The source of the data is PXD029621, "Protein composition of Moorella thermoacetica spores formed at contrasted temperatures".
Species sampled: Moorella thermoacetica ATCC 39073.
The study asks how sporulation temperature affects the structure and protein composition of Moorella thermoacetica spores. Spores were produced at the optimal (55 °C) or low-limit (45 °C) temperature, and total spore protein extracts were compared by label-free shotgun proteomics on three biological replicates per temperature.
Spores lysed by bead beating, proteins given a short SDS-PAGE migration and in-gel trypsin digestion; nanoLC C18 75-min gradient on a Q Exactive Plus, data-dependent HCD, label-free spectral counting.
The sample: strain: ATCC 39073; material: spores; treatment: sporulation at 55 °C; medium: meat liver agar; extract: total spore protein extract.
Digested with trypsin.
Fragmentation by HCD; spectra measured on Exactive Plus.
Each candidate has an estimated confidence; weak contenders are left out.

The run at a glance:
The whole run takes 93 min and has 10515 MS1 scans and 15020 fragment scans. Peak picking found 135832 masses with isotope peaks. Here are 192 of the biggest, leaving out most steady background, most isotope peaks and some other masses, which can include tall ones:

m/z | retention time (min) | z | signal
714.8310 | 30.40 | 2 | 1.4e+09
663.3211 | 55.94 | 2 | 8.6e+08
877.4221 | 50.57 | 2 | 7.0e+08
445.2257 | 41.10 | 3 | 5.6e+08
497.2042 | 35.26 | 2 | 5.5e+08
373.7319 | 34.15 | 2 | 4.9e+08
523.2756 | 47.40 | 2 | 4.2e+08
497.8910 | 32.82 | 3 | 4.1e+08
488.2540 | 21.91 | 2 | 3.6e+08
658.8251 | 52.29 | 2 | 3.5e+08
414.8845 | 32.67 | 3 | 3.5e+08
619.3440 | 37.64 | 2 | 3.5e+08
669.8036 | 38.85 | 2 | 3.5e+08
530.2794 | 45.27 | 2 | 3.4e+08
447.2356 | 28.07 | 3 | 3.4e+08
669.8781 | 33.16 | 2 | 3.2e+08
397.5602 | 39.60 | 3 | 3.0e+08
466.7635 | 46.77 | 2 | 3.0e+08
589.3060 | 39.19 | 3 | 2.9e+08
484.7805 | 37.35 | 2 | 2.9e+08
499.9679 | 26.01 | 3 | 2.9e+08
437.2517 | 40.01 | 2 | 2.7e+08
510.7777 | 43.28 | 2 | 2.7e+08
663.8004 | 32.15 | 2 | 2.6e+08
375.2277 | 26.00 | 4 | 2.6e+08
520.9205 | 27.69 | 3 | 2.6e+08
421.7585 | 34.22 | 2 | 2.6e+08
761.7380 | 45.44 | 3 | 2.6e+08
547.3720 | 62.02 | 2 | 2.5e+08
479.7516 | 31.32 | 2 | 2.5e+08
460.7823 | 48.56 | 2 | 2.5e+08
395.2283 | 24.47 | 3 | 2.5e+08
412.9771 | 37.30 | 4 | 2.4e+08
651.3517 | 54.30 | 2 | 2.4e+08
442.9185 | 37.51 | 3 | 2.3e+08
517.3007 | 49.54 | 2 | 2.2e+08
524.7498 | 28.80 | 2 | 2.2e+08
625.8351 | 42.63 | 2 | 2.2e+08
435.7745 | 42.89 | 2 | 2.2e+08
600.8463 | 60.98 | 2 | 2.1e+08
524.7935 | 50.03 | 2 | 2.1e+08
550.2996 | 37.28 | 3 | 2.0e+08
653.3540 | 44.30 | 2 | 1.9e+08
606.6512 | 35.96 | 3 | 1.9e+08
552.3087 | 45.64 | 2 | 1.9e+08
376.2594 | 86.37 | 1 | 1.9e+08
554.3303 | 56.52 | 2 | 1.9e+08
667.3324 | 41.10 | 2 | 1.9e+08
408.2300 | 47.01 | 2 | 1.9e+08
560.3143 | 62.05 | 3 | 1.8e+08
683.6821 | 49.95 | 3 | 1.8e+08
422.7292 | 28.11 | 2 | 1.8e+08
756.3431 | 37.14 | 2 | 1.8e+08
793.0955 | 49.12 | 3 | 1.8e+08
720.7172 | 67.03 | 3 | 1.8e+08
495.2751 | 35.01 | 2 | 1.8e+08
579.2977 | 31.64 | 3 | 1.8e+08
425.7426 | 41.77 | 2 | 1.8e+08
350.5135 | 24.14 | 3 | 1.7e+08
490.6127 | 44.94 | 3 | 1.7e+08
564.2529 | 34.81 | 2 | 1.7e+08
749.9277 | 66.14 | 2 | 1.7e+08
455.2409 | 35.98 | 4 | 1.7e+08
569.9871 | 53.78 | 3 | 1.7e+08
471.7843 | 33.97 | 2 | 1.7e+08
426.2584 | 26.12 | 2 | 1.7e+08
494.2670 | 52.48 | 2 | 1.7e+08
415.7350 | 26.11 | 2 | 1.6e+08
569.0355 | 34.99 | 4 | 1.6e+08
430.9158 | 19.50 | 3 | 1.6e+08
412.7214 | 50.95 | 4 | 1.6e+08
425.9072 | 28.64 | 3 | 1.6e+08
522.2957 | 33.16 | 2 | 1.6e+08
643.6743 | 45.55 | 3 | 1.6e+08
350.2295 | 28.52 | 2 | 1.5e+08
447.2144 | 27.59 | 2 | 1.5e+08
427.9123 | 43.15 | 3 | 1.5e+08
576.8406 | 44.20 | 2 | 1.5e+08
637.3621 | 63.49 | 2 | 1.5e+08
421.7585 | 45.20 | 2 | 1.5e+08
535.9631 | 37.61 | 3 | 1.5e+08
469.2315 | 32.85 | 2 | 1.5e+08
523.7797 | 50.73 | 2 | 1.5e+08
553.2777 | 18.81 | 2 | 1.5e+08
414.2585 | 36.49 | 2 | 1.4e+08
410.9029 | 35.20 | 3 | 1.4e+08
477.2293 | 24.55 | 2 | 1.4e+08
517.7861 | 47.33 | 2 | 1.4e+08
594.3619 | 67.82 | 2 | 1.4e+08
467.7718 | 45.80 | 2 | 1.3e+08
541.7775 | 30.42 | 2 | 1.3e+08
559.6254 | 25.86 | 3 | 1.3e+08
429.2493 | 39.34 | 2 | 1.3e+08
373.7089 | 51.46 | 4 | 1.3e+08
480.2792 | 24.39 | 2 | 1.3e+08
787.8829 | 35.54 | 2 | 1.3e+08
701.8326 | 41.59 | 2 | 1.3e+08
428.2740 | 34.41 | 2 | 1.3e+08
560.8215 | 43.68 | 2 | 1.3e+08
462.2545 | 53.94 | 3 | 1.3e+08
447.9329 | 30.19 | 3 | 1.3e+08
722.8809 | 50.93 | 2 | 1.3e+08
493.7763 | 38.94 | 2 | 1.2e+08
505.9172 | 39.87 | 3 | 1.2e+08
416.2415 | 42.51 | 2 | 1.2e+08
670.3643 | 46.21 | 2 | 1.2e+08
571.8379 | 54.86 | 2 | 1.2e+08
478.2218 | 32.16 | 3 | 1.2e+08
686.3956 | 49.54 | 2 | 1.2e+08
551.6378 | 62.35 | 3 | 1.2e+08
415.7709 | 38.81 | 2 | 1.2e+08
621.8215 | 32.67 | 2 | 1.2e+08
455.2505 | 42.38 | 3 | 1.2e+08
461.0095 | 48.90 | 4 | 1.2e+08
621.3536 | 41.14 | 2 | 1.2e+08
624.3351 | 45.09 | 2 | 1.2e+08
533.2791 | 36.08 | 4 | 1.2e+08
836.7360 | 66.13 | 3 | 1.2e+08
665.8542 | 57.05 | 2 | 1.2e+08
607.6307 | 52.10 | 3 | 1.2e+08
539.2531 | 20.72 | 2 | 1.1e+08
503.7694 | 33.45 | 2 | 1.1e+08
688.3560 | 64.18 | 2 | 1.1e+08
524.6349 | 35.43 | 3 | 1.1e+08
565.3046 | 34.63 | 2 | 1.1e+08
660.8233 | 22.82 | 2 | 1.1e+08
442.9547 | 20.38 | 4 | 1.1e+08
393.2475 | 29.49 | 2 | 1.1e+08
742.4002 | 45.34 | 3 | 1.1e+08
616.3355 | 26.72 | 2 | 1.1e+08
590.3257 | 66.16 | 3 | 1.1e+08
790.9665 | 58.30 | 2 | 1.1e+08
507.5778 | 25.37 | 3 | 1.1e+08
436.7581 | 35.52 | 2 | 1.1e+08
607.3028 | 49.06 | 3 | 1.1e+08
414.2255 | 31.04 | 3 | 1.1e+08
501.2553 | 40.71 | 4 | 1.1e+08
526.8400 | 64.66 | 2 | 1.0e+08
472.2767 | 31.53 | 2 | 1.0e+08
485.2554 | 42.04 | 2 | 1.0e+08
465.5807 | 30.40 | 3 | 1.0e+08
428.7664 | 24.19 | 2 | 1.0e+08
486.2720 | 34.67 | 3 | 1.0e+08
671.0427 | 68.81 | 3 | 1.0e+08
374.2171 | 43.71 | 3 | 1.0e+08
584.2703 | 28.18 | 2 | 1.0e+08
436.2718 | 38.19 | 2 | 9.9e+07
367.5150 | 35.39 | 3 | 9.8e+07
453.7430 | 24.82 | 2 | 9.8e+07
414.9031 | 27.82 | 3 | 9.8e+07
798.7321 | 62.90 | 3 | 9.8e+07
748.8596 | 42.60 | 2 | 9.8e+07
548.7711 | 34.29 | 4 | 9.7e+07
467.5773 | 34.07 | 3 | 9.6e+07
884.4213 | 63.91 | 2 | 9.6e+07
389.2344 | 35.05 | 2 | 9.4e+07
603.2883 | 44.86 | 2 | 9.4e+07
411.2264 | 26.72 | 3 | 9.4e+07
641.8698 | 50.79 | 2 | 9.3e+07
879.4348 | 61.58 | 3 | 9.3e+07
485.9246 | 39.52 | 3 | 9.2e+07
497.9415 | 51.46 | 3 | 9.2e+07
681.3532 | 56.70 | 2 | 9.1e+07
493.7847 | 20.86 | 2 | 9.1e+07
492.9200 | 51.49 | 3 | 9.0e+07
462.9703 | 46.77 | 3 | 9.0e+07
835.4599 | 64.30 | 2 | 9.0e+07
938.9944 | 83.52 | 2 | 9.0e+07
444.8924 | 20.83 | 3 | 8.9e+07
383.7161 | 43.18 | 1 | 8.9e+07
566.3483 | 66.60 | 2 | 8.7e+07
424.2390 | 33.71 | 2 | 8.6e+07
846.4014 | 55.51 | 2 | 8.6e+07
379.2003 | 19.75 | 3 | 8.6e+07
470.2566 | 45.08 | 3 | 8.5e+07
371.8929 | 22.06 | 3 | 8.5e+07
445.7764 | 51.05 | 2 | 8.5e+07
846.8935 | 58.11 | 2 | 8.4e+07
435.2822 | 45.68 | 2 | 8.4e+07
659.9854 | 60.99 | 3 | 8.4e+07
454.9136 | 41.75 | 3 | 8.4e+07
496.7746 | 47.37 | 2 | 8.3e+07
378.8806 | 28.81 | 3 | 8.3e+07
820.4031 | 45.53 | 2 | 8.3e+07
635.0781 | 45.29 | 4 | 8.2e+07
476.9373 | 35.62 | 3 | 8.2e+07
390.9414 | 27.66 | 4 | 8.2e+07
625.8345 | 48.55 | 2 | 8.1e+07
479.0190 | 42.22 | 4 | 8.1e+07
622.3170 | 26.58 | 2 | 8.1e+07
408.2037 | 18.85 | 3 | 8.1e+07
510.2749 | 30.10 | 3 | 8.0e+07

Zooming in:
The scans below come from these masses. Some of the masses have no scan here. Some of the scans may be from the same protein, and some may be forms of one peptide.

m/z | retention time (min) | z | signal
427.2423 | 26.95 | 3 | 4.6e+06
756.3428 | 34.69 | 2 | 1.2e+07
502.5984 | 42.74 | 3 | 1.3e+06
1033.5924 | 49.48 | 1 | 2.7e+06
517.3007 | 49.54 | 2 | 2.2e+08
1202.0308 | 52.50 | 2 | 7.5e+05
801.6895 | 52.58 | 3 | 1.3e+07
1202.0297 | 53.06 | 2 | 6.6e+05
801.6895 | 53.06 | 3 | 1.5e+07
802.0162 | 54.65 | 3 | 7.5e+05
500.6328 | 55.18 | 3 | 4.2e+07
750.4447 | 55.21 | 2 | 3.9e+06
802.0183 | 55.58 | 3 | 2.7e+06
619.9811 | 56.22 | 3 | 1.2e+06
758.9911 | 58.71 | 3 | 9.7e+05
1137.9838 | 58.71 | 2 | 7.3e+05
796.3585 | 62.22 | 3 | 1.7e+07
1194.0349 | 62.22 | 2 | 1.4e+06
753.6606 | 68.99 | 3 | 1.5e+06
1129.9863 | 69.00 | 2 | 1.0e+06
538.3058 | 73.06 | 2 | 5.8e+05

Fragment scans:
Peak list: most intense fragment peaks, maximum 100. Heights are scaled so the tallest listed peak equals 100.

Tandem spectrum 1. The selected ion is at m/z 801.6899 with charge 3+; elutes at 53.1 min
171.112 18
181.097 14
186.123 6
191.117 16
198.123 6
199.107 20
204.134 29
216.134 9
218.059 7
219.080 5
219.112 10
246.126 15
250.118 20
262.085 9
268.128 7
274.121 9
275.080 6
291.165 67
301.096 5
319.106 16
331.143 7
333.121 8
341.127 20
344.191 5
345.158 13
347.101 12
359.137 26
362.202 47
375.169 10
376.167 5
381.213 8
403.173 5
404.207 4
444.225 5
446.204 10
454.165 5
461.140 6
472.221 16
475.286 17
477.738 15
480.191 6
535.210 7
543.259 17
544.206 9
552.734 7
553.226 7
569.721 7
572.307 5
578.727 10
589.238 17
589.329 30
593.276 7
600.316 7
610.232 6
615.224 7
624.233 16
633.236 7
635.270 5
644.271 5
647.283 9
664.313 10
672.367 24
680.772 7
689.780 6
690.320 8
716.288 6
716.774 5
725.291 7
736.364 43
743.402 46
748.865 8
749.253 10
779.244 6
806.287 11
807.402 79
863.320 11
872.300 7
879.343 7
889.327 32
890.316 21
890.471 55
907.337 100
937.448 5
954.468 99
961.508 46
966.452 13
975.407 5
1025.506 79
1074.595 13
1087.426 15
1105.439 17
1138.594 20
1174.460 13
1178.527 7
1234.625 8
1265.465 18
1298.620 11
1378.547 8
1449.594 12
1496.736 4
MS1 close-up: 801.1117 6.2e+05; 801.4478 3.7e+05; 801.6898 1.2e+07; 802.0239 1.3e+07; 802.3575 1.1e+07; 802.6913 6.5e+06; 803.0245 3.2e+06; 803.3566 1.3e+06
Interpretation: KNC(+57.02)GEC(+57.02)GTPTC(+57.02)LAFAM(+15.99)NLASGK (99%)
Fragment assignments:
TP-28 internal 171.112
TP-18 internal 181.097
y2-18 186.123
AF-28 internal 191.117
TP internal 199.107
y2 204.134
C(+57.02)G internal 218.059
AM(+15.99) internal 219.080
AF internal 219.112
C(+57.02)L-28 internal 246.126
TC(+57.02) internal 262.085
C(+57.02)L internal 274.121
NC(+57.02) internal 275.080
y3 291.165
C(+57.02)GT-18 internal 301.096
C(+57.02)GT internal 319.106
AM(+15.99)N internal 333.121
PTC(+57.02)-18 internal 341.127
y4-18 344.191
C(+57.02)LA internal 345.158
C(+57.02)GE internal 347.101
PTC(+57.02) internal 359.137
y4 362.202
TC(+57.02)L internal 375.169
b3 403.173
y8^2+ 404.207
TC(+57.02)LA internal 446.204
NC(+57.02)GE internal 461.140
PTC(+57.02)L internal 472.221
y5 475.286
y9^2+ 477.738
FAM(+15.99)N internal 480.191
PTC(+57.02)LA internal 543.259
b10^2+ 553.226
y6-17 572.307
b5 589.238
y6 589.329
b11-18^2+ 624.233
b11^2+ 633.236
y7-64 672.367
b12-18^2+ 680.772
b12^2+ 689.780
b13-18^2+ 716.288
b13^2+ 725.291
y7 736.364
y8-64 743.402
y14^2+ 748.865
b7 806.287
y8 807.402
a8 879.343
b8-18 889.327
b8-17 890.316
y9-64 890.471
b8 907.337
y9-17 937.448
y9 954.468
y10-64 961.508
y10 1025.506
y11-64 1074.595
b10-18 1087.426
b10 1105.439
y11 1138.594
y12-64 1234.625
b11 1265.465
y12 1298.620
b12 1378.547
b13 1449.594

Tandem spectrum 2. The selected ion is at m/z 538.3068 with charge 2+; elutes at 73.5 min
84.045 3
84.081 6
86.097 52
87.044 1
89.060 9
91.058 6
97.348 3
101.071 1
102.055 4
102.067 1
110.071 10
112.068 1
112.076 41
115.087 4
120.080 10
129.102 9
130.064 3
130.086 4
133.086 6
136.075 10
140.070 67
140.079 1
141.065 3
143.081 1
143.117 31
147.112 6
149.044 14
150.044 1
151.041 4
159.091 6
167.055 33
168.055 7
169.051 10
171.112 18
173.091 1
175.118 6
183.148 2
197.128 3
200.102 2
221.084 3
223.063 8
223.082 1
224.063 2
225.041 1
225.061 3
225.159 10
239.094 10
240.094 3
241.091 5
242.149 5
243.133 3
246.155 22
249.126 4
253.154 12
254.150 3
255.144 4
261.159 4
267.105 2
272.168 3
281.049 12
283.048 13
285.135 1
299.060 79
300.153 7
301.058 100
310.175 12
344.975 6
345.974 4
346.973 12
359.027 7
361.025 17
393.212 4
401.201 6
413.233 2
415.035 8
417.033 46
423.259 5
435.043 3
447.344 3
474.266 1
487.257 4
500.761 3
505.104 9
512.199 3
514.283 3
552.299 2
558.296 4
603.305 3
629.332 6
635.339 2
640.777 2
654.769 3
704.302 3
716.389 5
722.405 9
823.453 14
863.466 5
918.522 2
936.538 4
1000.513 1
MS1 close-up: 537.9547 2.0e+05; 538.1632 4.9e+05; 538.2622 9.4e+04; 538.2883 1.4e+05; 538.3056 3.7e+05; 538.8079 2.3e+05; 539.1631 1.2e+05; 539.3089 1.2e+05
Interpretation: (+42.01)-PLTGLEIYK (99%)
Fragment assignments:
immonium E-18 84.045
immonium K-17 84.081
immonium L/I 86.097
immonium E 102.055
a1 112.076
y1-18 129.102
y1-17 130.086
immonium Y 136.075
b1 140.070
y1 147.112
a2 225.159
b2 253.154
GLE internal 300.153
y2 310.175
b4-18 393.212
TGLE internal 401.201
y3 423.259
y4 552.299
b6-18 635.339
y6 722.405
y7 823.453
y8-18 918.522
y8 936.538

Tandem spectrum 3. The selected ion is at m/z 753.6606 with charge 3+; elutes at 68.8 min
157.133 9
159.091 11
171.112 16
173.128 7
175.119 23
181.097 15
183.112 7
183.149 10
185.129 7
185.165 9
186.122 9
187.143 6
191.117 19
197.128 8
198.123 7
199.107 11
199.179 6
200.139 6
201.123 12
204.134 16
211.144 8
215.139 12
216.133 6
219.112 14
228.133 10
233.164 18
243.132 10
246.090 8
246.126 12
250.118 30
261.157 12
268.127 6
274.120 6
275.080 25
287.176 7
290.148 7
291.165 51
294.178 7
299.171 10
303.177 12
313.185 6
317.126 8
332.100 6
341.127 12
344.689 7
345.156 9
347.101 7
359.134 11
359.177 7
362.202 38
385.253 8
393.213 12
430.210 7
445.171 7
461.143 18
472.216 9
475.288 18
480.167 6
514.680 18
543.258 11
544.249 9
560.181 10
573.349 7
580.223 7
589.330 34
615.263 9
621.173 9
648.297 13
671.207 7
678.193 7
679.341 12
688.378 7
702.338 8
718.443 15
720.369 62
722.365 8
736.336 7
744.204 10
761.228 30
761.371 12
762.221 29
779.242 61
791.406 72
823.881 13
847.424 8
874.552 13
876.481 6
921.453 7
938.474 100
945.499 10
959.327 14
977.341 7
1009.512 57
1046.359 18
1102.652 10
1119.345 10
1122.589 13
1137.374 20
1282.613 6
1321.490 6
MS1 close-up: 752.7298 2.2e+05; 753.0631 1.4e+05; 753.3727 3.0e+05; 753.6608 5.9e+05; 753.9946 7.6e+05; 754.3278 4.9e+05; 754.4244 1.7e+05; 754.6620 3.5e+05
Compared with scan 1, the neutral mass is about 144.09 Da lighter. Shared peaks include that scan's y2, y3, y4, y5 and y6.
Interpretation: NC(+57.02)GEC(+57.02)GTPTC(+57.02)LAFAMNLASGK (99%)
Fragment assignments:
LA-28 internal 157.133
TP-28 internal 171.112
TP-18 internal 181.097
LA internal 185.129
y2-18 186.122
AF-28 internal 191.117
TP internal 199.107
NL-28 internal 200.139
y2 204.134
AF internal 219.112
NL internal 228.133
MN internal 246.090
C(+57.02)L-28 internal 246.126
C(+57.02)L internal 274.120
b2 275.080
AFA internal 290.148
y3 291.165
NLA internal 299.171
AMN internal 317.126
b3 332.100
PTC(+57.02)-18 internal 341.127
C(+57.02)LA internal 345.156
C(+57.02)GE internal 347.101
PTC(+57.02) internal 359.134
y4 362.202
AMNL internal 430.210
b4 461.143
y5 475.288
PTC(+57.02)LA internal 543.258
y6 589.330
b5 621.173
b6 678.193
y7 720.369
b7-18 761.228
b7-17 762.221
b7 779.242
y8 791.406
y9-17 921.453
y9 938.474
b9-18 959.327
b9 977.341
y10 1009.512
y11 1122.589
b10 1137.374
y12 1282.613
b12 1321.490

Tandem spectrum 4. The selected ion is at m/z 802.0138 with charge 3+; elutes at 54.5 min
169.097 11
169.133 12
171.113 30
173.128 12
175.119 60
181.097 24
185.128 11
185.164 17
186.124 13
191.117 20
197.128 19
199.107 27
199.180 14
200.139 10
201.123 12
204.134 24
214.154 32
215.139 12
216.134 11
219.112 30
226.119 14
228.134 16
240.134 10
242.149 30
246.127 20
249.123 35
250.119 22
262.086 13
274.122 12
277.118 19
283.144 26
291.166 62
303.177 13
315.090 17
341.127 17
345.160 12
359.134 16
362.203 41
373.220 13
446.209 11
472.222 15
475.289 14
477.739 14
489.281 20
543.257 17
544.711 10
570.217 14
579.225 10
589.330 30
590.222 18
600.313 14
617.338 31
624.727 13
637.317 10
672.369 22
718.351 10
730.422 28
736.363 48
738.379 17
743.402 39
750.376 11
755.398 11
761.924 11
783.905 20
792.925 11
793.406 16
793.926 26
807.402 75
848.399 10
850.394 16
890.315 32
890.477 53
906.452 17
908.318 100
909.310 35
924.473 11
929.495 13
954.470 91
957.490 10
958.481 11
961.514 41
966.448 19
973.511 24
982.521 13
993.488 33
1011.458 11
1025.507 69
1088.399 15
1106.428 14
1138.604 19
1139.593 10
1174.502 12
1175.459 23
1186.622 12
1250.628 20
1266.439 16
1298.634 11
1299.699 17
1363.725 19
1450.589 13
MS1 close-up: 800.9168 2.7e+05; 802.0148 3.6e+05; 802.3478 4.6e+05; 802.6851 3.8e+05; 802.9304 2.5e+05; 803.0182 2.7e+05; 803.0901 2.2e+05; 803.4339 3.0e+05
Relative to scan 1, this peptide measures about 0.97 Da heavier. Recurring here: that scan's y5, y6, y7, y8, y9, y9^2+, y10 and y12. Moved by the same mass: that scan's b5 to 590.222, b8 to 908.318, b10 to 1106.428.
Interpretation: KN(+0.98)C(+57.02)GEC(+57.02)GTPTC(+57.02)LAFAM(+15.99)NLASGK (85%)
Fragment assignments:
y2-18 186.124
y2 204.134
a2 216.134
b2-18 226.119
y3 291.166
C(+57.02)LA internal 345.160
y4 362.203
TC(+57.02)LA internal 446.209
PTC(+57.02)L internal 472.222
y5 475.289
y9^2+ 477.739
PTC(+57.02)LA internal 543.257
b10-18^2+ 544.711
y6 589.330
b5 590.222
b11-18^2+ 624.727
y7-64 672.369
y7-18 718.351
y7 736.363
y8-64 743.402
y8 807.402
b8-18 890.315
y9-64 890.477
b8 908.318
y9 954.470
y10-64 961.514
y10 1025.507
b10 1106.428
y12 1298.634

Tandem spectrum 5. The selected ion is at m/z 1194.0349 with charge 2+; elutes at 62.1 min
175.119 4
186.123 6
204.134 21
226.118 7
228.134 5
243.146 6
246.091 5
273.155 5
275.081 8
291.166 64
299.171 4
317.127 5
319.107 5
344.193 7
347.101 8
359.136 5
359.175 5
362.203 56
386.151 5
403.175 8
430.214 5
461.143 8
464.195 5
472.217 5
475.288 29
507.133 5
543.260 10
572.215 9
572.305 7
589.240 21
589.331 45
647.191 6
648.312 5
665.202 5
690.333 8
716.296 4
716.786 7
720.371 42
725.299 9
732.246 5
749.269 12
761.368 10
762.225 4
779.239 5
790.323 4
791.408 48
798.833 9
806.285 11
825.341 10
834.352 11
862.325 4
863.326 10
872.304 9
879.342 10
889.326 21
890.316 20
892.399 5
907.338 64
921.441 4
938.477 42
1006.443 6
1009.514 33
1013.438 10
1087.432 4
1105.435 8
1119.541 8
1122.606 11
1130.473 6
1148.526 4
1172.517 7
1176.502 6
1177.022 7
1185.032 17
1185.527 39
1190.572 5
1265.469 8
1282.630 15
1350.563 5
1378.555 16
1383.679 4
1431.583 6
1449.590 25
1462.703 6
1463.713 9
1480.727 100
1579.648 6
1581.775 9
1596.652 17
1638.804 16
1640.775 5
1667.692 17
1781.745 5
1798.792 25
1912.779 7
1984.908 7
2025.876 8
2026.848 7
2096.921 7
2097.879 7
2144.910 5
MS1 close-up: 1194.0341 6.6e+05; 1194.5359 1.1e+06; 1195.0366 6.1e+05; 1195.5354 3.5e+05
Relative to scan 1, the neutral mass is about 15.99 Da lighter. The peaks in common include scan 1's b12, b13, b13^2+, y2, y3, y4, y5 and y6. Moved by the same mass: that scan's y7 to 720.371, y8 to 791.408, y9 to 938.477, y10 to 1009.514, y11 to 1122.606.
Interpretation: KNC(+57.02)GEC(+57.02)GTPTC(+57.02)LAFAMNLASGK (99%)
Fragment assignments:
y2-18 186.123
y2 204.134
b2-17 226.118
NL internal 228.134
b2 243.146
MN internal 246.091
y3-18 273.155
NC(+57.02) internal 275.081
y3 291.166
NLA internal 299.171
AMN internal 317.127
C(+57.02)GT internal 319.107
y4-18 344.193
C(+57.02)GE internal 347.101
PTC(+57.02) internal 359.136
MNL internal 359.175
y4 362.203
b3-17 386.151
b3 403.175
AMNL internal 430.214
NC(+57.02)GE internal 461.143
FAMN internal 464.195
y5 475.288
C(+57.02)GEC(+57.02) internal 507.133
PTC(+57.02)LA internal 543.260
b5-17 572.215
y6-17 572.305
b5 589.240
y6 589.331
b13-18^2+ 716.296
b13-17^2+ 716.786
y7 720.371
b13^2+ 725.299
b6-17 732.246
b6 749.269
b14-17^2+ 790.323
y8 791.408
b14^2+ 798.833
b7 806.285
b15-18^2+ 825.341
b15^2+ 834.352
a8 879.342
b8-18 889.326
b8-17 890.316
b8 907.338
y9-17 921.441
y9 938.477
y10 1009.514
b18^2+ 1013.438
b10-18 1087.432
b10 1105.435
y11 1122.606
precursor-18^2+ 1185.032
precursor-17^2+ 1185.527
b11 1265.469
y12 1282.630
a12 1350.563
b12 1378.555
y13 1383.679
b13-18 1431.583
b13 1449.590
y14-17 1463.713
y14 1480.727
y15 1581.775
b14 1596.652
y16 1638.804
b15 1667.692
b17 1912.779
y19 1984.908
b18 2025.876
y20 2144.910

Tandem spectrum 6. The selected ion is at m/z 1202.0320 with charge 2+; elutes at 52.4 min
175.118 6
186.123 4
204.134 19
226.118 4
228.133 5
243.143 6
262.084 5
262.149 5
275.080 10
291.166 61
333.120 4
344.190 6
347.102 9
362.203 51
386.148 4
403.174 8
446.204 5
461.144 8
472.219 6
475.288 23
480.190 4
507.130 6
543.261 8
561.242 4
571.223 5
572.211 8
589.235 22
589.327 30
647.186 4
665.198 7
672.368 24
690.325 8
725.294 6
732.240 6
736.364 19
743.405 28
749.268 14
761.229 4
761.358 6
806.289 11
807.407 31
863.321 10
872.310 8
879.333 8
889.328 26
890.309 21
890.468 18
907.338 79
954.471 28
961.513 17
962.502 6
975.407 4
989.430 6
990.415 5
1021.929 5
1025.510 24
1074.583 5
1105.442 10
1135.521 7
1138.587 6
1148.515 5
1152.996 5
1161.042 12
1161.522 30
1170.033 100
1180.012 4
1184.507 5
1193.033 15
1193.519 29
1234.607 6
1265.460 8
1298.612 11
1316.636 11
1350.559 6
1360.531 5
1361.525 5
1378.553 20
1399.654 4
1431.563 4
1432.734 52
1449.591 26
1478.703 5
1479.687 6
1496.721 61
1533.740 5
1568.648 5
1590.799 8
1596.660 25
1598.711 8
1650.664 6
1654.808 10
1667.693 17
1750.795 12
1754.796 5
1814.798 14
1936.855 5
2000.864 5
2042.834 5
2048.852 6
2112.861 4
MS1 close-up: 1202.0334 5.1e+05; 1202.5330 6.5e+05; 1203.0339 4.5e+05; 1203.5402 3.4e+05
The same neutral mass as scan 1, at another charge. Recurring here: scan 1's y5, y6, y7, y8, y9, y10, y11 and y12.
Interpretation: KNC(+57.02)GEC(+57.02)GTPTC(+57.02)LAFAM(+15.99)NLASGK (99%)
Fragment assignments:
y2-18 186.123
y2 204.134
b2-17 226.118
NL internal 228.133
b2 243.143
TC(+57.02) internal 262.084
NC(+57.02) internal 275.080
y3 291.166
AM(+15.99)N internal 333.120
y4-18 344.190
C(+57.02)GE internal 347.102
y4 362.203
b3-17 386.148
b3 403.174
TC(+57.02)LA internal 446.204
NC(+57.02)GE internal 461.144
PTC(+57.02)L internal 472.219
y5 475.288
FAM(+15.99)N internal 480.190
C(+57.02)GEC(+57.02) internal 507.130
PTC(+57.02)LA internal 543.261
a5 561.242
b5-18 571.223
b5-17 572.211
b5 589.235
y6 589.327
y7-64 672.368
PTC(+57.02)LAF internal 690.325
b13^2+ 725.294
b6-17 732.240
y7 736.364
y8-64 743.405
b6 749.268
b7 806.289
y8 807.407
b8-18 889.328
b8-17 890.309
y9-64 890.468
b8 907.338
y9 954.471
y10-64 961.513
y10 1025.510
b10 1105.442
y11 1138.587
precursor-64^2+ 1170.033
precursor-18^2+ 1193.033
precursor-17^2+ 1193.519
b11 1265.460
y12 1298.612
a12 1350.559
b12-18 1360.531
b12-17 1361.525
b12 1378.553
y13 1399.654
b13-18 1431.563
b13 1449.591
y14-18 1478.703
y14-17 1479.687
y14 1496.721
y16-64 1590.799
b14 1596.660
b15-17 1650.664
y16 1654.808
b15 1667.693
y17 1814.798
y19 2000.864
b19 2112.861

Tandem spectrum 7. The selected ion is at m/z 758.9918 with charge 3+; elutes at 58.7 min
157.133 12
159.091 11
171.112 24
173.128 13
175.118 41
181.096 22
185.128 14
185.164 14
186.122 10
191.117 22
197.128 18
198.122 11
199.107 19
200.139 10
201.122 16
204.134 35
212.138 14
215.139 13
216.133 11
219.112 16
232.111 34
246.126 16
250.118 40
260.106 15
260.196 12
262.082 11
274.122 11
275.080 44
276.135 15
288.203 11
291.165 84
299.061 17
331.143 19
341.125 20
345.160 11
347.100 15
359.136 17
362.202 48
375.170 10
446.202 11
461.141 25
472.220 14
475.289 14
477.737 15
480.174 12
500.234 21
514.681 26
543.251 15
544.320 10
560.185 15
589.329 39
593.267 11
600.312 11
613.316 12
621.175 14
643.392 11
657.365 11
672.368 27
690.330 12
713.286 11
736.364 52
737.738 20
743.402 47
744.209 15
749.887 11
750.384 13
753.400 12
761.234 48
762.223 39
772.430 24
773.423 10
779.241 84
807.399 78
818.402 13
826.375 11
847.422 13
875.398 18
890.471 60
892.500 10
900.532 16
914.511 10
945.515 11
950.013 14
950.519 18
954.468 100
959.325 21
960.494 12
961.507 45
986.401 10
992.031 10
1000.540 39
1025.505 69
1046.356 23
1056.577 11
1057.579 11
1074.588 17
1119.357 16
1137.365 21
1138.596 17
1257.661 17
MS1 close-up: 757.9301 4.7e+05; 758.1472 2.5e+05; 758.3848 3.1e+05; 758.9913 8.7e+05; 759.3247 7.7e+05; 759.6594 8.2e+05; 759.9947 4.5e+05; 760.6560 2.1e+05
Relative to scan 3, the neutral mass is about 15.99 Da heavier. The peaks in common include scan 3's b5, b7, b10, y2, y3, y4, y5 and y6. Moved by the same mass: scan 3's y7 to 736.364, y8 to 807.399, y9 to 954.468, y10 to 1025.505, y11 to 1138.596.
Interpretation: NC(+57.02)GEC(+57.02)GTPTC(+57.02)LAFAM(+15.99)NLASGK (99%)
Fragment assignments:
y2-18 186.122
y2 204.134
b2 275.080
y3 291.165
PTC(+57.02)-18 internal 341.125
C(+57.02)LA internal 345.160
C(+57.02)GE internal 347.100
PTC(+57.02) internal 359.136
y4 362.202
TC(+57.02)L internal 375.170
TC(+57.02)LA internal 446.202
b4 461.141
PTC(+57.02)L internal 472.220
y5 475.289
y9^2+ 477.737
y6 589.329
b5 621.175
y7-64 672.368
PTC(+57.02)LAF internal 690.330
y7 736.364
y8-64 743.402
b7-18 761.234
b7-17 762.223
b7 779.241
y8 807.399
y9-64 890.471
y9 954.468
b9-18 959.325
y10-64 961.507
y10 1025.505
y11-64 1074.588
b10-18 1119.357
b10 1137.365
y11 1138.596

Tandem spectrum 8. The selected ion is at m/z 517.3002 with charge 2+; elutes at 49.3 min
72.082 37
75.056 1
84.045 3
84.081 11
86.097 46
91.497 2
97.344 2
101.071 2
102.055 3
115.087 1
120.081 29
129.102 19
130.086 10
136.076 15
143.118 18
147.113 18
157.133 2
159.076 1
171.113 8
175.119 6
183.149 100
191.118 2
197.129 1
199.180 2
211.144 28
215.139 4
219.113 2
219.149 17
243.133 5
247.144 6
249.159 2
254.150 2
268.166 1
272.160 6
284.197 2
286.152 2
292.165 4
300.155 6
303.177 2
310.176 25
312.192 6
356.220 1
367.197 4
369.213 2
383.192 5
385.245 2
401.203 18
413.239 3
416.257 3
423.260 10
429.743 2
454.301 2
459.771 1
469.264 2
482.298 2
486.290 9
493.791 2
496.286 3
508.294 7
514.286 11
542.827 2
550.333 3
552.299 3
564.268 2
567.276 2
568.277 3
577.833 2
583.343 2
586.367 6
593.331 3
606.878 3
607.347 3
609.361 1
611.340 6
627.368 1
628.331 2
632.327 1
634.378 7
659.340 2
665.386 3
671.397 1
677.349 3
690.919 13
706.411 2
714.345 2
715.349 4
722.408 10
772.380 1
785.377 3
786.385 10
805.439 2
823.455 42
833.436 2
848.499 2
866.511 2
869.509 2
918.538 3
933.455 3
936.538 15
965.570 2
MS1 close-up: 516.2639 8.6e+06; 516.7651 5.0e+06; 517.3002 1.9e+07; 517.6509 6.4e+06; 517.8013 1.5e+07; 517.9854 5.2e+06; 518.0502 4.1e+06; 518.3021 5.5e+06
Compared with scan 2, this peptide measures about 42.01 Da lighter. Shared peaks include that scan's y1, y2, y3, y4, y6, y7 and y8. Shifted by that mass: scan 2's b2 to 211.144.
Interpretation: PLTGLEIYK (99%)
Fragment assignments:
immonium E-18 84.045
immonium K-17 84.081
immonium L/I 86.097
immonium E 102.055
y1-18 129.102
y1-17 130.086
immonium Y 136.076
GL-28 internal 143.118
y1 147.113
TG internal 159.076
GL internal 171.113
a2 183.149
LT-18 internal 197.129
b2 211.144
LT internal 215.139
LE internal 243.133
LTG-18 internal 254.150
LTG internal 272.160
a3 284.197
y2-18 292.165
GLE internal 300.155
y2 310.176
b3 312.192
LEI internal 356.220
b4 369.213
LTGL internal 385.245
TGLE internal 401.203
GLEI internal 413.239
y3 423.260
a5 454.301
y8-18^2+ 459.771
b5 482.298
precursor-18^2+ 508.294
y4 552.299
a6 583.343
b6-18 593.331
b6 611.340
y5 665.386
b7-18 706.411
y6 722.408
y7-18 805.439
y7 823.455
y8-18 918.538
y8 936.538

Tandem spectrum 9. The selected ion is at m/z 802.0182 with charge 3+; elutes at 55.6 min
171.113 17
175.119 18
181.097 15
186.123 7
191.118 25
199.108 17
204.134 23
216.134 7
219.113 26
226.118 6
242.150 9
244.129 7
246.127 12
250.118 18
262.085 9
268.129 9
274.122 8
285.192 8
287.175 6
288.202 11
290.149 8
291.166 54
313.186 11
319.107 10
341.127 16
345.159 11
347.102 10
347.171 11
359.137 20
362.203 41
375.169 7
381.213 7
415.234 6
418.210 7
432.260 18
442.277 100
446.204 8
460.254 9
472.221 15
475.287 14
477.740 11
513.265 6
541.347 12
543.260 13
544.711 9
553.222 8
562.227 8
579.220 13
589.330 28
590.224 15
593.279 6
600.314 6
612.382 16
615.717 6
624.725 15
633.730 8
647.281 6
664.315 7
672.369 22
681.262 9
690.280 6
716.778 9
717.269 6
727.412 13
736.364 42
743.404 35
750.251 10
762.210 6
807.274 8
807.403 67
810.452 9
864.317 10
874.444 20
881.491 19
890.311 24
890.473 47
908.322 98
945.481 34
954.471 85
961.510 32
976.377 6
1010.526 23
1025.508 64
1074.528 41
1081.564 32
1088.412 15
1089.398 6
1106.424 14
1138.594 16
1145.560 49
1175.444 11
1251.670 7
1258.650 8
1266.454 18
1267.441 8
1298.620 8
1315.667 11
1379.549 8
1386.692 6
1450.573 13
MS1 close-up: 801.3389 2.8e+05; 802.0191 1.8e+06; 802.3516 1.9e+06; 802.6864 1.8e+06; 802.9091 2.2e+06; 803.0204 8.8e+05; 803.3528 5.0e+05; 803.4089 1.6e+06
The same precursor as scan 4. Recurring here: scan 4's y5, y6, y7, y8, y9, y9^2+, y10 and y12.
Interpretation: KN(+0.98)C(+57.02)GEC(+57.02)GTPTC(+57.02)LAFAM(+15.99)NLASGK (98%)
Fragment assignments:
TP-28 internal 171.113
TP-18 internal 181.097
y2-18 186.123
AF-28 internal 191.118
TP internal 199.108
y2 204.134
a2 216.134
AF internal 219.113
b2-18 226.118
b2 244.129
C(+57.02)L-28 internal 246.127
TC(+57.02) internal 262.085
C(+57.02)L internal 274.122
AFA internal 290.149
y3 291.166
C(+57.02)GT internal 319.107
PTC(+57.02)-18 internal 341.127
C(+57.02)LA internal 345.159
C(+57.02)GE internal 347.102
PTC(+57.02) internal 359.137
y4 362.203
TC(+57.02)L internal 375.169
TC(+57.02)LA internal 446.204
PTC(+57.02)L internal 472.221
y5 475.287
y9^2+ 477.740
PTC(+57.02)LA internal 543.260
b10-18^2+ 544.711
a5 562.227
y6 589.330
b5 590.224
b11-18^2+ 624.725
b11^2+ 633.730
y7-64 672.369
b12-18^2+ 681.262
y7 736.364
y8-64 743.404
b6 750.251
b7 807.274
y8 807.403
b8-18 890.311
y9-64 890.473
b8 908.322
y9 954.471
y10-64 961.510
y10 1025.508
b10-18 1088.412
b10-17 1089.398
b10 1106.424
y11 1138.594
b11 1266.454
y12 1298.620
b12 1379.549
b13 1450.573

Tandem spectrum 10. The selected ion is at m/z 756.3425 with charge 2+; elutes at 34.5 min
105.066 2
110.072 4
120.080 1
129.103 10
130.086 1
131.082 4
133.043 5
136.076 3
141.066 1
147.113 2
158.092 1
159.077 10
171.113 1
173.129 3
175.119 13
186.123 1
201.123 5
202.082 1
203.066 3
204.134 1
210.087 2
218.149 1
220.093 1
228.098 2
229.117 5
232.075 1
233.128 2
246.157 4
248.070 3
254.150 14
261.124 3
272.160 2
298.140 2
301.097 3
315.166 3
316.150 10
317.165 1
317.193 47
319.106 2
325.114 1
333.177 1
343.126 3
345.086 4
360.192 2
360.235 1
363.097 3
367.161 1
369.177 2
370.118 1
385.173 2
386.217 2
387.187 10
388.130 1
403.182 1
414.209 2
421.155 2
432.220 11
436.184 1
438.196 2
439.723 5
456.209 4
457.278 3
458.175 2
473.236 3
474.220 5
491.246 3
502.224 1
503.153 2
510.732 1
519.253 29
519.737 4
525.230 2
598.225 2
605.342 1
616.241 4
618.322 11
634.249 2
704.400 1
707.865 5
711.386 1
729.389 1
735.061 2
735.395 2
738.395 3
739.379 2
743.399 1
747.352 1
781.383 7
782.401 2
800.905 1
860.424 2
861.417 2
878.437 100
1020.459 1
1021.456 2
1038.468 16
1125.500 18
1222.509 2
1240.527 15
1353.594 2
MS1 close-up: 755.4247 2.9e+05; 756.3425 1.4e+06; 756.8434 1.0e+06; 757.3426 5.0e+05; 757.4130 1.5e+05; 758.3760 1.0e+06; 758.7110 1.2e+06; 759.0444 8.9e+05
Interpretation: ASLDSC(+57.02)PYVSDAAR (99%)
Fragment assignments:
a2 131.082
immonium C(cam) 133.043
immonium Y 136.076
b2-18 141.066
y1-17 158.092
b2 159.077
SL-28 internal 173.129
y1 175.119
SL internal 201.123
DS internal 203.066
LD internal 229.117
PY-28 internal 233.128
y2 246.157
SC(+57.02) internal 248.070
b3-18 254.150
PY internal 261.124
b3 272.160
SLD-18 internal 298.140
SLD internal 316.150
y3 317.193
DSC(+57.02)-18 internal 345.086
PYV internal 360.192
DSC(+57.02) internal 363.097
b4-18 369.177
b4 387.187
SLDS internal 403.182
y4-18 414.209
C(+57.02)PY internal 421.155
y4 432.220
y8^2+ 439.723
b5-18 456.209
b5 474.220
y5-17 502.224
y9-18^2+ 510.732
y5 519.253
y9^2+ 519.737
b6-18 616.241
y6 618.322
b6 634.249
y7 781.383
y8-18 860.424
y8-17 861.417
y8 878.437
y9-18 1020.459
y9 1038.468
y10 1125.500
y11-18 1222.509
y11 1240.527

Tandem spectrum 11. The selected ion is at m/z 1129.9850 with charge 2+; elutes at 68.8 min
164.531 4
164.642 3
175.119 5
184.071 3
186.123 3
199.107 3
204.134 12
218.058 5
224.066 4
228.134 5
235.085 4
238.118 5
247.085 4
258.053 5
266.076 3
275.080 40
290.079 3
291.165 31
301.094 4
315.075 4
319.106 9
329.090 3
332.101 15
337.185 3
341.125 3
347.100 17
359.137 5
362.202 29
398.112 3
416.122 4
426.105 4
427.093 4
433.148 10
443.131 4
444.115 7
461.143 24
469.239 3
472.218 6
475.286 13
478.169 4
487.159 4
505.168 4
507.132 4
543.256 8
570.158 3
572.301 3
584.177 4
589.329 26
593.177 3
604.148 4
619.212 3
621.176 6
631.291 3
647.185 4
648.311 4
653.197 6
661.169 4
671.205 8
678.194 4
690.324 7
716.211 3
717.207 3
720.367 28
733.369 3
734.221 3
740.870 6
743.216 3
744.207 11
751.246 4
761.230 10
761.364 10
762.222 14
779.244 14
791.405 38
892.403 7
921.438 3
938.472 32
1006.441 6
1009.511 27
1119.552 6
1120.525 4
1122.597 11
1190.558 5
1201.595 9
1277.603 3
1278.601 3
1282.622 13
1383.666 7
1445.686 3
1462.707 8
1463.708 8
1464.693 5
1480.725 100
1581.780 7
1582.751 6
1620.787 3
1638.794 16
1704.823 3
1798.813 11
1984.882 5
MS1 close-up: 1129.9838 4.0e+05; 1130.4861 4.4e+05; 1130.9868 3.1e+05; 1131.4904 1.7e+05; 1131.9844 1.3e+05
Same neutral mass as scan 3, in a different charge state and at about the same time. The peaks in common include that scan's y5, y6, y7, y8, y9, y10, y11 and y12.
Interpretation: NC(+57.02)GEC(+57.02)GTPTC(+57.02)LAFAMNLASGK (99%)
Fragment assignments:
y2-18 186.123
TP internal 199.107
y2 204.134
C(+57.02)G internal 218.058
NL internal 228.134
a2 247.085
b2-17 258.053
b2 275.080
EC(+57.02) internal 290.079
y3 291.165
C(+57.02)GT-18 internal 301.094
b3-17 315.075
C(+57.02)GT internal 319.106
C(+57.02)GE-18 internal 329.090
b3 332.101
PTC(+57.02)-18 internal 341.125
C(+57.02)GE internal 347.100
PTC(+57.02) internal 359.137
y4 362.202
a4 433.148
b4-18 443.131
b4-17 444.115
b4 461.143
PTC(+57.02)L internal 472.218
y5 475.286
C(+57.02)GEC(+57.02) internal 507.132
PTC(+57.02)LA internal 543.256
y6-17 572.301
y6 589.329
a5 593.177
b5-17 604.148
b5 621.176
b6-17 661.169
b6 678.194
PTC(+57.02)LAF internal 690.324
y7 720.367
y14^2+ 740.870
a7 751.246
b7-18 761.230
b7-17 762.222
b7 779.244
y8 791.405
y9-17 921.438
y9 938.472
y10 1009.511
y11 1122.597
y12 1282.622
y13 1383.666
y14-18 1462.707
y14-17 1463.708
y14 1480.725
y15 1581.780
y16-18 1620.787
y16 1638.794
y17 1798.813
y19 1984.882

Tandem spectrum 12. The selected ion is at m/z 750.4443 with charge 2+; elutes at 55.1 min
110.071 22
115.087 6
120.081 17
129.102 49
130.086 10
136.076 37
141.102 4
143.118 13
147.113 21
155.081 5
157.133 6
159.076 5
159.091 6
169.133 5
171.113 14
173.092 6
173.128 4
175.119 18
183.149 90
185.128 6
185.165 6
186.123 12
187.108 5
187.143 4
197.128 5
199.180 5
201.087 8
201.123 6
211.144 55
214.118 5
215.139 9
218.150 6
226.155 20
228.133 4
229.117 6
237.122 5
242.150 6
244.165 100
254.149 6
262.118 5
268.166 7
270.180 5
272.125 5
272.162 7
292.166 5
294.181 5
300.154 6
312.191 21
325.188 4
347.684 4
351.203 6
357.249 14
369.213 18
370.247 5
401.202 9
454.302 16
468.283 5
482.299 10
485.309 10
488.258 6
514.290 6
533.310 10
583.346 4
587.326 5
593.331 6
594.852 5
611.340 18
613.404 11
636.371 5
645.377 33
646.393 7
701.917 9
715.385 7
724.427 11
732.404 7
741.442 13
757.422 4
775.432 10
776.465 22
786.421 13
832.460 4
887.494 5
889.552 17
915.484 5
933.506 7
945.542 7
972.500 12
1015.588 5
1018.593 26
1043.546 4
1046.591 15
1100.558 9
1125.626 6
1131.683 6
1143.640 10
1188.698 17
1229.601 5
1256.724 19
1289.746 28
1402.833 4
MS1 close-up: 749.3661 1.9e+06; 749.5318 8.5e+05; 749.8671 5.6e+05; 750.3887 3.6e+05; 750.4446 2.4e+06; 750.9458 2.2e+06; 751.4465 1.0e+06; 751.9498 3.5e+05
Against scan 8, this peptide measures about 466.29 Da heavier. Recurring here: scan 8's b2, b3, b4, b5, b6 and y1. Shifted by that mass: scan 8's y2 to 776.465 (y6 here), y3 to 889.552 (y7 here), y4 to 1018.593 (y8 here), y5 to 1131.683 (y9 here), y6 to 1188.698 (y10 here).
Interpretation: PLTGLEIYKQLPK (99%)
Fragment assignments:
y1-18 129.102
y1-17 130.086
immonium Y 136.076
GL-28 internal 143.118
y1 147.113
TG internal 159.076
GL internal 171.113
a2 183.149
LT-28 internal 187.143
LT-18 internal 197.128
b2 211.144
LT internal 215.139
y2-18 226.155
QL internal 242.150
y2 244.165
LTG-18 internal 254.149
LTG internal 272.162
YK internal 292.166
b3-18 294.181
GLE internal 300.154
b3 312.191
b4-18 351.203
y3 357.249
b4 369.213
KQL internal 370.247
TGLE internal 401.202
a5 454.302
y4-17 468.283
b5 482.299
y4 485.309
IYKQ internal 533.310
a6 583.346
b6-18 593.331
y10^2+ 594.852
b6 611.340
y5 613.404
y11-18^2+ 636.371
y11^2+ 645.377
y12^2+ 701.917
b7 724.427
precursor-18^2+ 741.442
y6 776.465
b8 887.494
y7 889.552
b9 1015.588
y8 1018.593
b10-18 1125.626
y9 1131.683
b10 1143.640
y10 1188.698
b11 1256.724
y11 1289.746
y12 1402.833

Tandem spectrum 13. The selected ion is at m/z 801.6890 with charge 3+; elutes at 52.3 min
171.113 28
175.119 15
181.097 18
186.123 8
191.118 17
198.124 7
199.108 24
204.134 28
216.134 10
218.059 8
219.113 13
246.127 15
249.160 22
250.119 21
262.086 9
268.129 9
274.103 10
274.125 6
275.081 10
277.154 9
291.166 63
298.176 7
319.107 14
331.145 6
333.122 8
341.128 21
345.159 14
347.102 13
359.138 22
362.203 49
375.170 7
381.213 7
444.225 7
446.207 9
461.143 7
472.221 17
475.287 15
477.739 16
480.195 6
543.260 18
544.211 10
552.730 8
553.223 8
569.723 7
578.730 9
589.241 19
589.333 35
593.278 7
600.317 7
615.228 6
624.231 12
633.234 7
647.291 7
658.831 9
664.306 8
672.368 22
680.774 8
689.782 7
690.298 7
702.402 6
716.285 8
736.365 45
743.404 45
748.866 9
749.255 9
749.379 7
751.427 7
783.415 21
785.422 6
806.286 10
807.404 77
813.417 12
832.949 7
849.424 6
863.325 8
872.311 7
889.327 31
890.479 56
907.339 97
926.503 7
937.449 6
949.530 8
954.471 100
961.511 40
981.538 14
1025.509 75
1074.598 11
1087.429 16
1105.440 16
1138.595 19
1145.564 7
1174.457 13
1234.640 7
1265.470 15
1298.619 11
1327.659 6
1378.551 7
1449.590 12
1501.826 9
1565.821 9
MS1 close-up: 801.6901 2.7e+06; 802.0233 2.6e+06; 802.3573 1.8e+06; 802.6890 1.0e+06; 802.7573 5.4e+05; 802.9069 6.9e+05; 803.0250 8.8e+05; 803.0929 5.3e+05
The same precursor as scan 1. Recurring here: scan 1's y7, y8, y9, y9^2+, y10, y11, y12 and y14^2+.
Interpretation: KNC(+57.02)GEC(+57.02)GTPTC(+57.02)LAFAM(+15.99)NLASGK (99%)
Fragment assignments:
TP-28 internal 171.113
TP-18 internal 181.097
y2-18 186.123
AF-28 internal 191.118
TP internal 199.108
y2 204.134
C(+57.02)G internal 218.059
AF internal 219.113
TC(+57.02) internal 262.086
NC(+57.02) internal 275.081
y3 291.166
C(+57.02)GT internal 319.107
AM(+15.99)N internal 333.122
PTC(+57.02)-18 internal 341.128
C(+57.02)LA internal 345.159
C(+57.02)GE internal 347.102
PTC(+57.02) internal 359.138
y4 362.203
TC(+57.02)L internal 375.170
TC(+57.02)LA internal 446.207
NC(+57.02)GE internal 461.143
PTC(+57.02)L internal 472.221
y5 475.287
y9^2+ 477.739
PTC(+57.02)LA internal 543.260
b10^2+ 553.223
b5 589.241
y6 589.333
b11-18^2+ 624.231
b11^2+ 633.234
y7-64 672.368
b12-18^2+ 680.774
b12^2+ 689.782
y7 736.365
y8-64 743.404
y14^2+ 748.866
b7 806.286
y8 807.404
b8-18 889.327
b8 907.339
y9-17 937.449
y9 954.471
y10-64 961.511
y10 1025.509
y11-64 1074.598
b10-18 1087.429
b10 1105.440
y11 1138.595
b11 1265.470
y12 1298.619
b12 1378.551
b13 1449.590

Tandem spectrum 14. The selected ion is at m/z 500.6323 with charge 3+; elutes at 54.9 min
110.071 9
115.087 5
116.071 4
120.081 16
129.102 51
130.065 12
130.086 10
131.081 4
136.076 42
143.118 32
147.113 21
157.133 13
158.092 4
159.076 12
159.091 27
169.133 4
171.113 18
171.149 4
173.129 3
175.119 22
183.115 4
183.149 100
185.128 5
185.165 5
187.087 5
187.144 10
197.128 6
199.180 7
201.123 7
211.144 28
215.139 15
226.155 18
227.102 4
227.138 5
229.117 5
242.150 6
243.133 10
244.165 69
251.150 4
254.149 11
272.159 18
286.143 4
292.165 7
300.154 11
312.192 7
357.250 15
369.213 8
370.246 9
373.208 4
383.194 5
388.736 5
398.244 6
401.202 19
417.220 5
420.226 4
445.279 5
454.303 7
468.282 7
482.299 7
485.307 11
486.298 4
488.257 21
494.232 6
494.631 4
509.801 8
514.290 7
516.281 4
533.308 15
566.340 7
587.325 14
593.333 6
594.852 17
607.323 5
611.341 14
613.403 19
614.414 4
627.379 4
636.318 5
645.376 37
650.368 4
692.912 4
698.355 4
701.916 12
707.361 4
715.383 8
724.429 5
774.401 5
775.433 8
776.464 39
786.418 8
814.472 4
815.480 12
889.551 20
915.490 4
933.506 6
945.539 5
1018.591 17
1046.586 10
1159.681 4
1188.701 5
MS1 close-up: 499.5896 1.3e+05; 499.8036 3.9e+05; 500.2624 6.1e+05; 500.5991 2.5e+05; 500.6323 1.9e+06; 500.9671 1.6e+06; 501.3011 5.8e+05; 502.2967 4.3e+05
Same neutral mass as scan 12, in a different charge state and at about the same time. The peaks in common include that scan's y5, y6, y7, y8, y10, y10^2+, y11^2+ and y12^2+.
Interpretation: PLTGLEIYKQLPK (99%)
Fragment assignments:
y1-18 129.102
y1-17 130.086
TG-28 internal 131.081
immonium Y 136.076
GL-28 internal 143.118
y1 147.113
TG internal 159.076
GL internal 171.113
a2 183.149
LT-28 internal 187.144
LT-18 internal 197.128
b2 211.144
LT internal 215.139
y2-18 226.155
y2-17 227.138
QL internal 242.150
LE internal 243.133
y2 244.165
LTG-18 internal 254.149
LTG internal 272.159
YK internal 292.165
GLE internal 300.154
b3 312.192
y3 357.250
b4 369.213
KQL internal 370.246
y6^2+ 388.736
TGLE internal 401.202
YKQ internal 420.226
y7^2+ 445.279
a5 454.303
y4-17 468.282
b5 482.299
y4 485.307
precursor-18^3+ 494.631
y8^2+ 509.801
IYKQ internal 533.308
y9^2+ 566.340
b6-18 593.333
y10^2+ 594.852
b6 611.341
y5 613.403
y11^2+ 645.376
y12-18^2+ 692.912
y12^2+ 701.916
b7 724.429
y6 776.464
y7 889.551
y8 1018.591
y10 1188.701

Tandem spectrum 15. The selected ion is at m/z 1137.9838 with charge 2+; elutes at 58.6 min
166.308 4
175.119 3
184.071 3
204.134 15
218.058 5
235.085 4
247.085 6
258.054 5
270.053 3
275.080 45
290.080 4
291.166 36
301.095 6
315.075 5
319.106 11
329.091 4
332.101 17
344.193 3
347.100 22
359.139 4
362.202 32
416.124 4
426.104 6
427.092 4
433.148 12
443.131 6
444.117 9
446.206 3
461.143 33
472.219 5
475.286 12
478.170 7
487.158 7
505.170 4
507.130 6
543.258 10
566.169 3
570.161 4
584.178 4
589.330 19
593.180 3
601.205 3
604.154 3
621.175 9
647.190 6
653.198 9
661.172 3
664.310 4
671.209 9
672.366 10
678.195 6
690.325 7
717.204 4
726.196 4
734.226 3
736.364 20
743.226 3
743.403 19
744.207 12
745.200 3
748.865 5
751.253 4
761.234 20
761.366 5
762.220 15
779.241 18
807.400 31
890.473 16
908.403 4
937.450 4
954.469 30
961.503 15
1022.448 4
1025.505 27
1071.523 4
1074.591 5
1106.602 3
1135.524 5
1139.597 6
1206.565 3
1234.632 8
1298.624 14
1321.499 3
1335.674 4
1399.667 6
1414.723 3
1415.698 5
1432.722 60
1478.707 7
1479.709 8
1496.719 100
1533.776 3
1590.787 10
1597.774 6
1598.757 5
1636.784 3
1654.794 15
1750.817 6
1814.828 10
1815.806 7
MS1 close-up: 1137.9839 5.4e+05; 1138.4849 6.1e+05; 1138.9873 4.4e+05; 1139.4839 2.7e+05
The same neutral mass as scan 7, in a different charge state and at about the same time. The peaks in common include scan 7's y3, y4, y5, y6, y7, y8, y9 and y10.
Interpretation: NC(+57.02)GEC(+57.02)GTPTC(+57.02)LAFAM(+15.99)NLASGK (99%)
Fragment assignments:
y2 204.134
C(+57.02)G internal 218.058
a2 247.085
b2-17 258.054
b2 275.080
EC(+57.02) internal 290.080
y3 291.166
C(+57.02)GT-18 internal 301.095
b3-17 315.075
C(+57.02)GT internal 319.106
C(+57.02)GE-18 internal 329.091
b3 332.101
y4-18 344.193
C(+57.02)GE internal 347.100
PTC(+57.02) internal 359.139
y4 362.202
a4 433.148
b4-18 443.131
b4-17 444.117
TC(+57.02)LA internal 446.206
b4 461.143
PTC(+57.02)L internal 472.219
y5 475.286
C(+57.02)GEC(+57.02) internal 507.130
PTC(+57.02)LA internal 543.258
y6 589.330
a5 593.180
b5 621.175
b6-17 661.172
y7-64 672.366
b6 678.195
PTC(+57.02)LAF internal 690.325
y7 736.364
y8-64 743.403
y14^2+ 748.865
a7 751.253
b7-18 761.234
b7-17 762.220
b7 779.241
y8 807.400
y9-64 890.473
y9-17 937.450
y9 954.469
y10-64 961.503
y10 1025.505
y11-64 1074.591
y12 1298.624
b12 1321.499
y13-64 1335.674
y13 1399.667
y14-64 1432.722
y14-18 1478.707
y14-18 isotope 1479.709
y14 1496.719
y15-64 1533.776
y16-64 1590.787
y15 1597.774
y16-18 1636.784
y16 1654.794
y17-64 1750.817
y17 1814.828

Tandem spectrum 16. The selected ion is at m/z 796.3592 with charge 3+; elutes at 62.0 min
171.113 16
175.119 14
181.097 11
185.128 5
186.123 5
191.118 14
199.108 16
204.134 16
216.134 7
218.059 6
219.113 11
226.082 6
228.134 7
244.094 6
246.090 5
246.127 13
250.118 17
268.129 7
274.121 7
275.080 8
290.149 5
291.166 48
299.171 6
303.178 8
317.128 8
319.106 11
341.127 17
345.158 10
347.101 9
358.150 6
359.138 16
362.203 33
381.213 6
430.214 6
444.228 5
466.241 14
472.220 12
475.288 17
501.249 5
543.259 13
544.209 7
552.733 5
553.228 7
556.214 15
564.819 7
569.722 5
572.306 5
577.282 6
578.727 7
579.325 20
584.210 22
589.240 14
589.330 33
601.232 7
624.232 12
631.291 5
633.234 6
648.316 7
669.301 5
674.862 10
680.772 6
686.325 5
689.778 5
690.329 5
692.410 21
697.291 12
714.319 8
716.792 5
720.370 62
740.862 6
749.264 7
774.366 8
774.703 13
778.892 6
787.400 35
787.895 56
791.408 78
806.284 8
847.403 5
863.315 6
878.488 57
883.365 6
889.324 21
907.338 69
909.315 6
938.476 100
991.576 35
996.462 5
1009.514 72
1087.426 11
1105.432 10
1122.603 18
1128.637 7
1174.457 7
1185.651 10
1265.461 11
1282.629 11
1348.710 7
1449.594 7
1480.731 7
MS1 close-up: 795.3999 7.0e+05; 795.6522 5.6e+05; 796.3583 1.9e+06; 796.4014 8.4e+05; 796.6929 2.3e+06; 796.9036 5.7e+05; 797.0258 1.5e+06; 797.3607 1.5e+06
Same neutral mass as scan 5, in a different charge state and at about the same time. Recurring here: scan 5's y6, y7, y8, y9, y10, y11, y12 and y14.
Interpretation: KNC(+57.02)GEC(+57.02)GTPTC(+57.02)LAFAMNLASGK (99%)
Fragment assignments:
TP-28 internal 171.113
TP-18 internal 181.097
LA internal 185.128
y2-18 186.123
AF-28 internal 191.118
TP internal 199.108
y2 204.134
C(+57.02)G internal 218.059
AF internal 219.113
NL internal 228.134
MN internal 246.090
C(+57.02)L-28 internal 246.127
C(+57.02)L internal 274.121
NC(+57.02) internal 275.080
AFA internal 290.149
y3 291.166
NLA internal 299.171
AMN internal 317.128
C(+57.02)GT internal 319.106
PTC(+57.02)-18 internal 341.127
C(+57.02)LA internal 345.158
C(+57.02)GE internal 347.101
PTC(+57.02) internal 359.138
y4 362.203
AMNL internal 430.214
PTC(+57.02)L internal 472.220
y5 475.288
PTC(+57.02)LA internal 543.259
b10^2+ 553.228
y6-17 572.306
b5 589.240
y6 589.330
b11-18^2+ 624.232
b11^2+ 633.234
b12-18^2+ 680.772
b12^2+ 689.778
PTC(+57.02)LAF internal 690.329
b13-17^2+ 716.792
y7 720.370
y14^2+ 740.862
b6 749.264
y8 791.408
b7 806.284
b8-18 889.324
b8 907.338
y9 938.476
y10 1009.514
b10-18 1087.426
b10 1105.432
y11 1122.603
b11 1265.461
y12 1282.629
b13 1449.594
y14 1480.731

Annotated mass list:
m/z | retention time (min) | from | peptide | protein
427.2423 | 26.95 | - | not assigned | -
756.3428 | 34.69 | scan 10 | ASLDSC(+57.02)PYVSDAAR | acsC
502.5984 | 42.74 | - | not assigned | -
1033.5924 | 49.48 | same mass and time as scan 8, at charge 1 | PLTGLEIYK | acsC
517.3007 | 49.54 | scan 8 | PLTGLEIYK | acsC
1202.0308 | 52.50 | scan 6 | KNC(+57.02)GEC(+57.02)GTPTC(+57.02)LAFAM(+15.99)NLASGK | acsC
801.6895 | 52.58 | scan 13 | KNC(+57.02)GEC(+57.02)GTPTC(+57.02)LAFAM(+15.99)NLASGK | acsC
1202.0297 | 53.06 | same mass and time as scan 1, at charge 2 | KNC(+57.02)GEC(+57.02)GTPTC(+57.02)LAFAM(+15.99)NLASGK | acsC
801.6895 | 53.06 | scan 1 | KNC(+57.02)GEC(+57.02)GTPTC(+57.02)LAFAM(+15.99)NLASGK | acsC
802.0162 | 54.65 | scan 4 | KN(+0.98)C(+57.02)GEC(+57.02)GTPTC(+57.02)LAFAM(+15.99)NLASGK | acsC
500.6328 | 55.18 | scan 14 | PLTGLEIYKQLPK | acsC
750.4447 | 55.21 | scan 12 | PLTGLEIYKQLPK | acsC
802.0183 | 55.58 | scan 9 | KN(+0.98)C(+57.02)GEC(+57.02)GTPTC(+57.02)LAFAM(+15.99)NLASGK | acsC
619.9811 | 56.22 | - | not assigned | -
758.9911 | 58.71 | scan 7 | NC(+57.02)GEC(+57.02)GTPTC(+57.02)LAFAM(+15.99)NLASGK | acsC
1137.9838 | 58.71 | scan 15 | NC(+57.02)GEC(+57.02)GTPTC(+57.02)LAFAM(+15.99)NLASGK | acsC
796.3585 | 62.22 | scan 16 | KNC(+57.02)GEC(+57.02)GTPTC(+57.02)LAFAMNLASGK | acsC
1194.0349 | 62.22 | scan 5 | KNC(+57.02)GEC(+57.02)GTPTC(+57.02)LAFAMNLASGK | acsC
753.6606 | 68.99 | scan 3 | NC(+57.02)GEC(+57.02)GTPTC(+57.02)LAFAMNLASGK | acsC
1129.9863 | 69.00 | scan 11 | NC(+57.02)GEC(+57.02)GTPTC(+57.02)LAFAMNLASGK | acsC
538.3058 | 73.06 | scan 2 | (+42.01)-PLTGLEIYK | acsC

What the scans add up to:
- Scans 1, 2, 3, 4, 5, 6, 7, 8, 9, 10, 11, 12, 13, 14, 15 and 16: 5 peptides of Corrinoid/iron-sulfur protein large subunit (acsC, Q07340). These scans cover residues 2-50 of its 446 residues.